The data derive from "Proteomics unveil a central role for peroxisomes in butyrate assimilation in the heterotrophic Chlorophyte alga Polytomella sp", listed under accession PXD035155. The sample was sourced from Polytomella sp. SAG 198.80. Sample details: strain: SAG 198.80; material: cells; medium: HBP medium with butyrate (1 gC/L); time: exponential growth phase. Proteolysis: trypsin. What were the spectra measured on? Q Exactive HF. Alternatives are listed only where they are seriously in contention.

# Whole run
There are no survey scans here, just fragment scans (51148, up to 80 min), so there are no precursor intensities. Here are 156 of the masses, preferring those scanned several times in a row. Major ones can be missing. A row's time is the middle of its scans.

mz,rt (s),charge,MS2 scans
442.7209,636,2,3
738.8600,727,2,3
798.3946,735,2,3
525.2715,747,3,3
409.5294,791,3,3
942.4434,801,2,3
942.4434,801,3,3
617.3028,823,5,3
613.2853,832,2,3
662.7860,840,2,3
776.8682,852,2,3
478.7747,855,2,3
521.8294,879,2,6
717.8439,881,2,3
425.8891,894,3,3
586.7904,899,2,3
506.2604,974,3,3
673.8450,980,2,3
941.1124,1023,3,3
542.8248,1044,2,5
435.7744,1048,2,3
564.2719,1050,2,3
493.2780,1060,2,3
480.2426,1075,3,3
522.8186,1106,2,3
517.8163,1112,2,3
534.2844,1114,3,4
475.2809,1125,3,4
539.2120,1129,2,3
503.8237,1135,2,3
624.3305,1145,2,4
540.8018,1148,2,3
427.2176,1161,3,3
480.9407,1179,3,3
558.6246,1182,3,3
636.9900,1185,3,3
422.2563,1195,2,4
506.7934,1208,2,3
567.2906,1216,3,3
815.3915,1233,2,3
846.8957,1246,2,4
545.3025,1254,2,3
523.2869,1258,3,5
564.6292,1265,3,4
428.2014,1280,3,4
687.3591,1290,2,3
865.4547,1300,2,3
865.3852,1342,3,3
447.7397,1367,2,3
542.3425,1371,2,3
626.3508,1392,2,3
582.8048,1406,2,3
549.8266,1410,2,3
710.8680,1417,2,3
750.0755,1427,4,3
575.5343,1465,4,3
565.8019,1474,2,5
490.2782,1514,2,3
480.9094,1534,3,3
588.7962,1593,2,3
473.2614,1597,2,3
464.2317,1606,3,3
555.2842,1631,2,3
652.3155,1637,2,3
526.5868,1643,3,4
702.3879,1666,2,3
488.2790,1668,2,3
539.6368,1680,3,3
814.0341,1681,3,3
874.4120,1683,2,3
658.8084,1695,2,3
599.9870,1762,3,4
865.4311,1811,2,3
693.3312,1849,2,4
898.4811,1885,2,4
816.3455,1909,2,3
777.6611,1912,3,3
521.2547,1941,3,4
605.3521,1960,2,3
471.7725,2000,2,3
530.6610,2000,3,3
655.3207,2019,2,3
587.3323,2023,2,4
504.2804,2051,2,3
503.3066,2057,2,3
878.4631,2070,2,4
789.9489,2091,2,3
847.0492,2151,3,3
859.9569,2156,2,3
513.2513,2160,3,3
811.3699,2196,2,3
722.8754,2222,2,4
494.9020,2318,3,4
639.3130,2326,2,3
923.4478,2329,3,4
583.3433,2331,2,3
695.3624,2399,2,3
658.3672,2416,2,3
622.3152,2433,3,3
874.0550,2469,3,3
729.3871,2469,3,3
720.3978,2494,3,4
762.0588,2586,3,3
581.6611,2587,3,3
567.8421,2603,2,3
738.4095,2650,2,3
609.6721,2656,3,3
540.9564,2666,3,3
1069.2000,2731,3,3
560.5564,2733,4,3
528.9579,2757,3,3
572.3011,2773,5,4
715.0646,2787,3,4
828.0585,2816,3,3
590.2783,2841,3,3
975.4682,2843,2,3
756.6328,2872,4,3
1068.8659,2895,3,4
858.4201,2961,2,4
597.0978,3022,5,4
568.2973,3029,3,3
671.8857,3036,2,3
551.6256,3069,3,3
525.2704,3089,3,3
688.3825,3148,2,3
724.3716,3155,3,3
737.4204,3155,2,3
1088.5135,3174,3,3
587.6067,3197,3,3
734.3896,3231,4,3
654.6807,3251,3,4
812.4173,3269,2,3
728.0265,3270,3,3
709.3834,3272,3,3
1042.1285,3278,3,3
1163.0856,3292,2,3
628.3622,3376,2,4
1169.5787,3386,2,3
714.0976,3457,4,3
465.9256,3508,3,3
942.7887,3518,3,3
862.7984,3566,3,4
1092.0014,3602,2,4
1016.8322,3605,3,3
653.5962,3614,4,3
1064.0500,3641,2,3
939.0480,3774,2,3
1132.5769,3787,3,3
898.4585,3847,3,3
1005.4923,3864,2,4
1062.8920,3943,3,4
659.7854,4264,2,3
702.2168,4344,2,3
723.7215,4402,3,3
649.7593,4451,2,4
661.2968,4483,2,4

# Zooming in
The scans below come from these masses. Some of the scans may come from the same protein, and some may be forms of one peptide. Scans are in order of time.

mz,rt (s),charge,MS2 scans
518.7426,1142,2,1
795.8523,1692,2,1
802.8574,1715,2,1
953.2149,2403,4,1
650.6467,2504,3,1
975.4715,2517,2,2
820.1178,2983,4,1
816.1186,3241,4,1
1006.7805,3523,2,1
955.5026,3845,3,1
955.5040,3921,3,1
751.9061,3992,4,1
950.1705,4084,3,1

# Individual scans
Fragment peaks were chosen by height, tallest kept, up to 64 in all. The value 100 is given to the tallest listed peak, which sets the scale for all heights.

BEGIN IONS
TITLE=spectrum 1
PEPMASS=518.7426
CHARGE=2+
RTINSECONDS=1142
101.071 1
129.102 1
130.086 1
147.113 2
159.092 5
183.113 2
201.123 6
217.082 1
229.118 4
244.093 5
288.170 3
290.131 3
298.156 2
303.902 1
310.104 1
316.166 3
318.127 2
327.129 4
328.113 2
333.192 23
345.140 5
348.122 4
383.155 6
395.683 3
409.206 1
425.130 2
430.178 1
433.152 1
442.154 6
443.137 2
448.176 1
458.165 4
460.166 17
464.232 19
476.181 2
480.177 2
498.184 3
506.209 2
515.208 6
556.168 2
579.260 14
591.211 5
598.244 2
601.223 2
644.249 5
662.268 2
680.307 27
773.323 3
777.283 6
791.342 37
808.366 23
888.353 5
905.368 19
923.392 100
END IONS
Top candidate: IDQTDMWK (very strong)
Matched peaks: {"y(1)": 147.113, "y(2)": 333.192, "y(3)": 464.232, "y(4)": 579.260, "y(4)(2+)": 290.131, "y(5)": 680.307, "y(6)": 808.366, "y(7)": 923.392, "b(2)": 229.118, "y(1)-H2O": 129.102, "y(1)-NH3": 130.086, "y(2)-NH3": 316.166, "y(6)-NH3": 791.342, "y(6)-H2O(2+)": 395.683, "a(2)": 201.123, "int TD": 217.082, "int DQ": 244.093, "int MW": 318.127, "int DQT-H2O": 327.129, "int DQT": 345.140, "int TDM": 348.122, "int DMW": 433.152, "int DQTD": 460.166, "int QTDM": 476.181, "Imm-Q": 101.071, "Imm-W": 159.092}

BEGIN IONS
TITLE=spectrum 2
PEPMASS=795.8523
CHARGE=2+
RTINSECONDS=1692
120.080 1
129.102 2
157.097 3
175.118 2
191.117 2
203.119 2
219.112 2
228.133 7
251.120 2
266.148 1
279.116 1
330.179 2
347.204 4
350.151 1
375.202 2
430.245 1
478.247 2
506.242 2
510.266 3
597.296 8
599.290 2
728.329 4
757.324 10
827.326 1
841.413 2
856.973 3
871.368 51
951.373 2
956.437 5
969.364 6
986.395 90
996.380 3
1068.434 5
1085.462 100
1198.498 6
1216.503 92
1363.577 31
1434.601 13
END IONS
Top candidate: GVAFMVDNC[Carbamidomethyl]SYTAR (very strong)
Matched peaks: {"y(1)": 175.118, "y(3)": 347.204, "y(4)": 510.266, "y(5)": 597.296, "y(6)": 757.324, "y(7)": 871.368, "y(8)": 986.395, "y(9)": 1085.462, "y(10)": 1216.503, "y(11)": 1363.577, "y(12)": 1434.601, "b(2)": 157.097, "b(3)": 228.133, "b(4)": 375.202, "b(5)": 506.242, "y(3)-NH3": 330.179, "y(8)-NH3": 969.364, "y(9)-NH3": 1068.434, "y(10)-H2O": 1198.498, "a(2)": 129.102, "a(5)": 478.247, "int AF-CO": 191.117, "int AF": 219.112, "int FM-CO": 251.120, "int FM": 279.116, "int AFM": 350.151, "Imm-F": 120.080}

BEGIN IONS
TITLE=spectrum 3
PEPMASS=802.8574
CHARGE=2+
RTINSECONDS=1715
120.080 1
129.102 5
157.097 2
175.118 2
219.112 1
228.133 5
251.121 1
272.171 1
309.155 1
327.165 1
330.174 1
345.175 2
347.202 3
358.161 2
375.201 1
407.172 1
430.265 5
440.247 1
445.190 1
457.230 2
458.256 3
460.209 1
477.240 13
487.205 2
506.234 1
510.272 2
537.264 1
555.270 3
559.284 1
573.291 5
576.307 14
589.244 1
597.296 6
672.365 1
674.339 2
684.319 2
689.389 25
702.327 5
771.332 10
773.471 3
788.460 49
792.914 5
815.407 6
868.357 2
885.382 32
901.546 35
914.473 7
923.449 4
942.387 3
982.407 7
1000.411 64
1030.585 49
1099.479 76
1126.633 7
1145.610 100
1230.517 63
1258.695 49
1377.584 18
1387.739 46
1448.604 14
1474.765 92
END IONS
Against scan 2, this peptide measures about 14.01 Da heavier. Shared peaks include that scan's b(2), b(3), b(4), y(1), y(3) and y(5). Shifted by that mass: scan 2's y(7) to 885.382, y(8) to 1000.411, y(9) to 1099.479, y(10) to 1230.517, y(11) to 1377.584.
Top candidate: GVAFMVDNC[Propionamide]SYTAR (moderate)
Matched peaks: {"y(1)": 175.118, "y(3)": 347.202, "y(5)": 597.296, "y(7)": 885.382, "y(8)": 1000.411, "y(9)": 1099.479, "y(10)": 1230.517, "y(11)": 1377.584, "b(2)": 157.097, "b(3)": 228.133, "b(4)": 375.201, "y(3)-NH3": 330.174, "y(7)-NH3": 868.357, "y(8)-H2O": 982.407, "b(7)-H2O": 702.327, "a(2)": 129.102, "Imm-F": 120.080}

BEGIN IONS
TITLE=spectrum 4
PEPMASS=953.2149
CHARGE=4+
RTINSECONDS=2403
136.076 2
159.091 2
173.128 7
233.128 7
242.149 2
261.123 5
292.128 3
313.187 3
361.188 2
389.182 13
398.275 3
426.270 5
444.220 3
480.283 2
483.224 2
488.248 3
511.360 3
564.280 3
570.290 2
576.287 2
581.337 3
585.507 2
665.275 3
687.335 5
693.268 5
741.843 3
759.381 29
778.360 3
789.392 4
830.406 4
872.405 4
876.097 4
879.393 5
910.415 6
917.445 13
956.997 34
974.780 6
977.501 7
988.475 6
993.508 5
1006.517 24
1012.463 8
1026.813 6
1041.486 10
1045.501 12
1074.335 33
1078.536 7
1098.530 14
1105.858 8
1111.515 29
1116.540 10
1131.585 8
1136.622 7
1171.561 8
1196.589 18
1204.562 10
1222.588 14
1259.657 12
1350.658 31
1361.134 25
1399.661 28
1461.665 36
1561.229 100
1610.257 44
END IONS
Top candidate: no reliable match

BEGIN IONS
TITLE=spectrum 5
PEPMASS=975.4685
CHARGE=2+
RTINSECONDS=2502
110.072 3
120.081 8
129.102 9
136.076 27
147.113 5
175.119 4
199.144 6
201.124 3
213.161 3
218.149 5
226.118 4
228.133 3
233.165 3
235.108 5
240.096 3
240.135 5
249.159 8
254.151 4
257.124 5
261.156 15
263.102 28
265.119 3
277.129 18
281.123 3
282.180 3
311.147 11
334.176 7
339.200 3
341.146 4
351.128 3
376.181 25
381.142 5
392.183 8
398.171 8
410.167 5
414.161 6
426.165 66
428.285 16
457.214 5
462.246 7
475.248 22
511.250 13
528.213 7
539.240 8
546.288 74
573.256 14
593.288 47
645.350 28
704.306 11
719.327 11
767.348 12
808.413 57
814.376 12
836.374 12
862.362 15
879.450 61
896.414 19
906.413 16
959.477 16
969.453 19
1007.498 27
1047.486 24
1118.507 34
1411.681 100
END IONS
Top candidate: FDYIFEQQAYVAVDNK (very strong)
Matched peaks: {"y(1)": 147.113, "y(2)": 261.156, "y(3)": 376.181, "y(4)": 475.248, "y(5)": 546.288, "y(6)": 645.350, "y(7)": 808.413, "y(8)": 879.450, "y(9)": 1007.498, "y(12)": 1411.681, "b(2)": 263.102, "b(3)": 426.165, "b(4)": 539.240, "y(1)-H2O": 129.102, "a(2)": 235.108, "a(3)": 398.171, "a(4)": 511.250, "int QQ": 257.124, "int AYV": 334.176, "int DYI": 392.183, "Imm-F": 120.081, "Imm-Y": 136.076}

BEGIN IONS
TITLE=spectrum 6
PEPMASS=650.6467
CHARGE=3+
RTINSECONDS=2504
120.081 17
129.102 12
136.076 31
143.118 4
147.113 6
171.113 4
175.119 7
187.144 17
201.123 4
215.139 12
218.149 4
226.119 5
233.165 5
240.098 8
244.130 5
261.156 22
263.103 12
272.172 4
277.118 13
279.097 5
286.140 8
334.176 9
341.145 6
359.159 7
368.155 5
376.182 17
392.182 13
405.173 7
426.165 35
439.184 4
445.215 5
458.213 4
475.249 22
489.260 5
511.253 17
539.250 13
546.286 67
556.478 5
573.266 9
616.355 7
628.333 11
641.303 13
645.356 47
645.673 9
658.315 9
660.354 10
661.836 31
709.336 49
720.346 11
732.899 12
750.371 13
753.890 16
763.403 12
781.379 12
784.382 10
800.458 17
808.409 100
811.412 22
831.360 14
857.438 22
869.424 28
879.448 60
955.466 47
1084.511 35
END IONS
The same neutral mass as scan 5, at another charge and at about the same time. Recurring here: scan 5's b(4), y(1), y(2), y(3), y(4), y(5), y(6) and y(8).
Top candidate: FDYIFEQQAYVAVDNK (very strong)
Matched peaks: {"y(1)": 147.113, "y(2)": 261.156, "y(3)": 376.182, "y(4)": 475.249, "y(5)": 546.286, "y(6)": 645.356, "y(8)": 879.448, "b(2)": 263.103, "b(3)": 426.165, "b(4)": 539.250, "y(1)-H2O": 129.102, "y(2)-NH3": 244.130, "y(3)-NH3": 359.159, "y(6)-NH3": 628.333, "a(4)": 511.253, "int VA-CO": 143.118, "int VA": 171.113, "int FE": 277.118, "int DY": 279.097, "int AVD": 286.140, "int AYV": 334.176, "int DYI": 392.182, "int FEQ": 405.173, "Imm-F": 120.081, "Imm-Y": 136.076}

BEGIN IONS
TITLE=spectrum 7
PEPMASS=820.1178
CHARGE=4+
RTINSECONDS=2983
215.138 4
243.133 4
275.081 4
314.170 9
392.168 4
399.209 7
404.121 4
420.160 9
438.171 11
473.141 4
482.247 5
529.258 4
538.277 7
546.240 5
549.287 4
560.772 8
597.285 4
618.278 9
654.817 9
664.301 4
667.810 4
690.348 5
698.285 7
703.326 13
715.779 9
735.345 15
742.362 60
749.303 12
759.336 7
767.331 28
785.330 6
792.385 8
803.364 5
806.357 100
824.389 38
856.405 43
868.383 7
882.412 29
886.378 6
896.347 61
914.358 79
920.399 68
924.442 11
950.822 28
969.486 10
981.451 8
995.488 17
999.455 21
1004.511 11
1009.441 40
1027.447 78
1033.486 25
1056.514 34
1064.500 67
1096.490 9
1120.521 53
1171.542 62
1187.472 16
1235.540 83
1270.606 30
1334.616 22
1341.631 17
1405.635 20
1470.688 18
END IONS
Top candidate: ENGHPYSEIC[Carbamidomethyl]NESIIEAVDSLNPYM[Oxidation]HSR (very strong)
Matched peaks: {"y(3)": 399.209, "y(4)": 546.240, "y(6)": 806.357, "y(7)": 920.399, "y(8)": 1033.486, "y(9)": 1120.521, "y(10)": 1235.540, "y(10)(2+)": 618.278, "y(11)": 1334.616, "y(11)(2+)": 667.810, "y(12)": 1405.635, "y(12)(2+)": 703.326, "y(14)(2+)": 824.389, "y(16)(2+)": 924.442, "b(4)": 438.171, "b(6)": 698.285, "b(7)": 785.330, "b(8)": 914.358, "b(9)": 1027.447, "b(10)": 1187.472, "b(12)(2+)": 715.779, "y(4)-CH4SO": 482.247, "y(6)-CH4SO": 742.362, "y(7)-CH4SO": 856.405, "y(8)-CH4SO": 969.486, "y(9)-CH4SO": 1056.514, "y(10)-CH4SO": 1171.542, "y(11)-CH4SO": 1270.606, "y(13)-CH4SO": 1470.688, "y(13)-NH3(2+)": 759.336, "y(14)-CH4SO(2+)": 792.385, "b(4)-H2O": 420.160, "b(8)-H2O": 896.347, "b(9)-H2O": 1009.441, "int EI-CO": 215.138, "int EI": 243.133, "int C[Carbamidomethyl]N": 275.081, "int IEA": 314.170, "int C[Carbamidomethyl]NE": 404.121}

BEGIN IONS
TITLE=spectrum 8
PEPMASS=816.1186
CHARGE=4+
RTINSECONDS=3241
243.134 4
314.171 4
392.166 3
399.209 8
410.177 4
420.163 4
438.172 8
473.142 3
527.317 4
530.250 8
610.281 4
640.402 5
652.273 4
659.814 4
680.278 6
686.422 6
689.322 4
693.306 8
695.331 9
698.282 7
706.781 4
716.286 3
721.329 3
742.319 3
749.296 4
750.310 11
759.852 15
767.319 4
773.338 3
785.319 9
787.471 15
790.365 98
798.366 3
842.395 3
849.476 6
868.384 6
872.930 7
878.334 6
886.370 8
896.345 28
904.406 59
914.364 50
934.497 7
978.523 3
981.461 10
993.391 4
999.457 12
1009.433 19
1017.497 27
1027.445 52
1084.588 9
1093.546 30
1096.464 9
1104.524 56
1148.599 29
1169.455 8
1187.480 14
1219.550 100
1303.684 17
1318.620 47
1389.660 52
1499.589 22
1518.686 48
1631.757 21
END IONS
Against scan 7, this peptide measures about 16.00 Da lighter. The peaks in common include that scan's b(4), b(6), b(7), b(8), b(9), b(10) and y(3). Shifted by that mass: that scan's y(4) to 530.250, y(6) to 790.365, y(7) to 904.406, y(8) to 1017.497, y(9) to 1104.524.
Top candidate: ENGHPYSEIC[Carbamidomethyl]NESIIEAVDSLNPYMHSR (very strong)
Matched peaks: {"y(3)": 399.209, "y(4)": 530.250, "y(5)": 693.306, "y(6)": 790.365, "y(7)": 904.406, "y(8)": 1017.497, "y(9)": 1104.524, "y(10)": 1219.550, "y(10)(2+)": 610.281, "y(11)": 1318.620, "y(11)(2+)": 659.814, "y(12)": 1389.660, "y(12)(2+)": 695.331, "y(13)": 1518.686, "y(13)(2+)": 759.852, "y(15)(2+)": 872.930, "b(4)": 438.172, "b(6)": 698.282, "b(7)": 785.319, "b(8)": 914.364, "b(9)": 1027.445, "b(10)": 1187.480, "y(6)-NH3": 773.338, "b(4)-H2O": 420.163, "b(6)-H2O": 680.278, "b(8)-H2O": 896.345, "b(9)-H2O": 1009.433, "b(10)-H2O": 1169.455, "b(12)-H2O(2+)": 706.781, "b(13)-H2O": 1499.589, "a(4)": 410.177, "a(8)": 886.370, "a(9)": 999.457, "int EI": 243.134, "int IEA": 314.171, "int PYM": 392.166, "int PYSEIC[Carbamidomethyl]": 750.310}

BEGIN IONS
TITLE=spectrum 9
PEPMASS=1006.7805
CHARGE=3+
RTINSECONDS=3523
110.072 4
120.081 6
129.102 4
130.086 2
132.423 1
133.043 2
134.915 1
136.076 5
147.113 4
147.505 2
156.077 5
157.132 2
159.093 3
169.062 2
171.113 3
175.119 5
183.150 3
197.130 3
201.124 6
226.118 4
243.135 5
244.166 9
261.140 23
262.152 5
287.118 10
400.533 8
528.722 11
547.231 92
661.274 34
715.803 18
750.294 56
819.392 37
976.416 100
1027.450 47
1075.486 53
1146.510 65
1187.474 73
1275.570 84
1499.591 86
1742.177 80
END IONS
Relative to scan 8, this peptide measures about 243.13 Da lighter. The peaks in common include that scan's b(9) and b(10). Shifted by that mass: scan 8's y(4) to 287.118 (y(2) here), y(6) to 547.231 (y(4) here), y(7) to 661.274 (y(5) here), y(10) to 976.416 (y(8) here), y(11) to 1075.486 (y(9) here).
Top candidate: ENGHPYSEIC[Carbamidomethyl]NESIIEAVDSLNPYMH (strong)
Matched peaks: {"y(1)": 156.077, "y(2)": 287.118, "y(4)": 547.231, "y(5)": 661.274, "y(8)": 976.416, "y(9)": 1075.486, "y(10)": 1146.510, "y(11)": 1275.570, "b(9)": 1027.450, "b(10)": 1187.474, "b(13)-H2O": 1499.591, "b(13)-H2O(2+)": 750.294, "int AV": 171.113, "int SI": 201.124, "int EI": 243.135, "Imm-H": 110.072, "Imm-C(cam)": 133.043, "Imm-Y": 136.076}

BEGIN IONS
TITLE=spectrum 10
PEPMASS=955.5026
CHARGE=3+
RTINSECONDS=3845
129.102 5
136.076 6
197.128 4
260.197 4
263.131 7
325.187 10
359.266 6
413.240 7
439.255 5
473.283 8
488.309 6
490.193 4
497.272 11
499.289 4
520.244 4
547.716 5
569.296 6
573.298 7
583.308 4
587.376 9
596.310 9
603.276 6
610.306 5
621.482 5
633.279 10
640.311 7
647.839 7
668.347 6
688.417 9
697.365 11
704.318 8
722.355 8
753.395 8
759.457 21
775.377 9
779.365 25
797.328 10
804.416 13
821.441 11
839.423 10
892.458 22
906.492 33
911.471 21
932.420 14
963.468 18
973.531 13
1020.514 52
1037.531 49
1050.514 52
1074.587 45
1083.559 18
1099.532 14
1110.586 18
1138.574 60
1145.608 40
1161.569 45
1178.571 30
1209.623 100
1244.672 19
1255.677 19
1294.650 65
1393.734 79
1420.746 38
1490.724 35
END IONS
Top candidate: GDKPVPINPFTAGVYVATMM[Oxidation]ATVEVLK (very strong)
Matched peaks: {"y(2)": 260.197, "y(3)": 359.266, "y(4)": 488.309, "y(5)": 587.376, "y(6)": 688.417, "y(7)": 759.457, "y(8)": 906.492, "y(9)": 1037.531, "y(10)": 1138.574, "y(11)": 1209.623, "b(5)": 497.272, "b(8)": 821.441, "b(13)(2+)": 647.839, "b(14)": 1393.734, "b(14)(2+)": 697.365, "y(1)-H2O": 129.102, "y(9)-CH4SO": 973.531, "y(9)-NH3": 1020.514, "y(10)-CH4SO": 1074.587, "y(11)-H2O(2+)": 596.310, "b(8)-NH3": 804.416, "b(25)-NH3(2+)": 1294.650, "int PV": 197.128, "int PIN": 325.187, "int PFTAGV": 573.298, "Imm-Y": 136.076}

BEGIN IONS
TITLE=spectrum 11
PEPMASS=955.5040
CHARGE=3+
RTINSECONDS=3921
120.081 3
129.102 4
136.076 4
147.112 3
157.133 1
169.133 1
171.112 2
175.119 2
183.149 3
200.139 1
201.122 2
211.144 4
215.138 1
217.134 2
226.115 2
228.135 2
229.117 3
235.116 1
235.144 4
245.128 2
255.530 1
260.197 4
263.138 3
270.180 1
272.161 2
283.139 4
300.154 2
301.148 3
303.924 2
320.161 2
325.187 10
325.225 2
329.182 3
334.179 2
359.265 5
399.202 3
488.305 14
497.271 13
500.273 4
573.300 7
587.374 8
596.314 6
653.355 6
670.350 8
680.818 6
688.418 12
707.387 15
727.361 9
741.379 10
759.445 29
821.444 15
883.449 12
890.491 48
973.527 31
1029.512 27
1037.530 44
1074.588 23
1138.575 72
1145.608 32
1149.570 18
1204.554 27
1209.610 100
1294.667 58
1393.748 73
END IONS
The same precursor as scan 10. A modification may sit on another residue here, which would move the fragments between the two sites. Recurring here: that scan's y(3), y(4), y(5), y(6), y(7), y(9), y(10) and y(11).
Top candidate: GDKPVPINPFTAGVYVATM[Oxidation]MATVEVLK (strong); else GDKPVPINPFTAGVYVATMM[Oxidation]ATVEVLK (very weak)
Same sequence; the site is what is uncertain.
Matched peaks (top candidate): {"y(1)": 147.112, "y(2)": 260.197, "y(3)": 359.265, "y(4)": 488.305, "y(5)": 587.374, "y(6)": 688.418, "y(7)": 759.445, "y(8)": 890.491, "y(9)": 1037.530, "y(10)": 1138.575, "y(11)": 1209.610, "b(3)": 301.148, "b(5)": 497.271, "b(8)": 821.444, "b(13)": 1294.667, "b(14)": 1393.748, "y(1)-H2O": 129.102, "y(9)-CH4SO": 973.527, "y(11)-CH4SO": 1145.608, "y(11)-H2O(2+)": 596.314, "y(13)-H2O(2+)": 727.361, "b(3)-H2O": 283.139, "b(11)-NH3": 1149.570, "int VA": 171.112, "int PI-CO": 183.149, "int TV": 201.122, "int PI": 211.144, "int VE": 229.117, "int VY-CO": 235.144, "int PF": 245.128, "int VY": 263.138, "int VAT": 272.161, "int FTA": 320.161, "int PIN": 325.187, "int TAGV": 329.182, "int PFTAGV": 573.300, "int PINPFT": 670.350, "Imm-F": 120.081, "Imm-Y": 136.076}

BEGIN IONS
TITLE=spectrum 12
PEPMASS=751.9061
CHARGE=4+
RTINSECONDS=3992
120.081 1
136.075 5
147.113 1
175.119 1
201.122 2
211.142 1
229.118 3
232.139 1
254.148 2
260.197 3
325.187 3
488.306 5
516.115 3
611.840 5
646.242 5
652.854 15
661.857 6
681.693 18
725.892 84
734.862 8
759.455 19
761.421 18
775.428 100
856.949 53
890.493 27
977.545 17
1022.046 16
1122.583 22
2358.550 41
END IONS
Compared with scan 11, this peptide measures about 140.11 Da heavier. Shared peaks include scan 11's y(1), y(2), y(4), y(7) and y(8).
Top candidate: RGDKPVPINPFTAGVYVATMMATVEVLK (strong)
Matched peaks: {"y(1)": 147.113, "y(2)": 260.197, "y(4)": 488.306, "y(7)": 759.455, "y(8)": 890.493, "y(10)": 1122.583, "b(9)": 977.545, "b(12)(2+)": 661.857, "b(14)(2+)": 725.892, "b(15)(2+)": 775.428, "b(16)(2+)": 856.949, "b(12)-H2O(2+)": 652.854, "int TV": 201.122, "int PI": 211.142, "int VE": 229.118, "int PIN": 325.187, "Imm-F": 120.081, "Imm-Y": 136.075}

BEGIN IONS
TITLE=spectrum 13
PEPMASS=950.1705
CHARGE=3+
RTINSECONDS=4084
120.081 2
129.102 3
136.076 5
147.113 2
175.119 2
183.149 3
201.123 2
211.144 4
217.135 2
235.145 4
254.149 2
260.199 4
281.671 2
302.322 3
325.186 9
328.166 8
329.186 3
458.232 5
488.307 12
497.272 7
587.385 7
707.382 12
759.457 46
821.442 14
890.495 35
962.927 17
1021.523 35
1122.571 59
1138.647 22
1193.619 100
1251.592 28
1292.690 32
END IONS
Compared with scan 10, this peptide measures about 16.00 Da lighter. Recurring here: that scan's b(5), b(8), y(2), y(4), y(5) and y(7). Moved by the same mass: scan 10's y(8) to 890.495, y(9) to 1021.523, y(10) to 1122.571, y(11) to 1193.619.
Top candidate: GDKPVPINPFTAGVYVATMMATVEVLK (strong)
Matched peaks: {"y(1)": 147.113, "y(2)": 260.199, "y(4)": 488.307, "y(5)": 587.385, "y(7)": 759.457, "y(8)": 890.495, "y(9)": 1021.523, "y(10)": 1122.571, "y(11)": 1193.619, "y(12)": 1292.690, "b(5)": 497.272, "b(8)": 821.442, "y(1)-H2O": 129.102, "int PI-CO": 183.149, "int TV": 201.123, "int PI": 211.144, "int PIN": 325.186, "Imm-F": 120.081, "Imm-Y": 136.076}

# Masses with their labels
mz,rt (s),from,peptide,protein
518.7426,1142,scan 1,IDQTDMWK,Acetohydroxy-acid reductoisomerase (A0A7S0UNF4)
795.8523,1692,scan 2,GVAFMVDNC[Carbamidomethyl]SYTAR,Acetohydroxy-acid reductoisomerase (A0A7S0UNF4)
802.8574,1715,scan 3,GVAFMVDNC[Propionamide]SYTAR (uncertain),"Acetohydroxy-acid reductoisomerase (A0A7S0UNF4), if the peptide is right"
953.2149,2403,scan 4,no label,-
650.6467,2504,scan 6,FDYIFEQQAYVAVDNK,Acetohydroxy-acid reductoisomerase (A0A7S0UNF4)
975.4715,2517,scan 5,FDYIFEQQAYVAVDNK,Acetohydroxy-acid reductoisomerase (A0A7S0UNF4)
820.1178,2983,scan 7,ENGHPYSEIC[Carbamidomethyl]NESIIEAVDSLNPYM[Oxidation]HSR,Acetohydroxy-acid reductoisomerase (A0A7S0UNF4)
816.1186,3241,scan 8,ENGHPYSEIC[Carbamidomethyl]NESIIEAVDSLNPYMHSR,Acetohydroxy-acid reductoisomerase (A0A7S0UNF4)
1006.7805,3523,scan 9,ENGHPYSEIC[Carbamidomethyl]NESIIEAVDSLNPYMH,Acetohydroxy-acid reductoisomerase (A0A7S0UNF4)
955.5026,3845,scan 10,GDKPVPINPFTAGVYVATMM[Oxidation]ATVEVLK,Acetohydroxy-acid reductoisomerase (A0A7S0UNF4)
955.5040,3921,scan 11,GDKPVPINPFTAGVYVATM[Oxidation]MATVEVLK (site uncertain),Acetohydroxy-acid reductoisomerase (A0A7S0UNF4)
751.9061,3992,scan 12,RGDKPVPINPFTAGVYVATMMATVEVLK,Acetohydroxy-acid reductoisomerase (A0A7S0UNF4)
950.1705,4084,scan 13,GDKPVPINPFTAGVYVATMMATVEVLK,Acetohydroxy-acid reductoisomerase (A0A7S0UNF4)

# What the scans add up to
- Scans 1, 2, 5, 6, 7, 8, 9, 10, 11, 12 and 13: 7 peptides of Acetohydroxy-acid reductoisomerase (PPAR00522_LOCUS1196, A0A7S0UNF4, Polytomella parva). These scans cover residues 393-400, 409-478 and 488-503 of its 560 residues. Scan 3 may belong here too.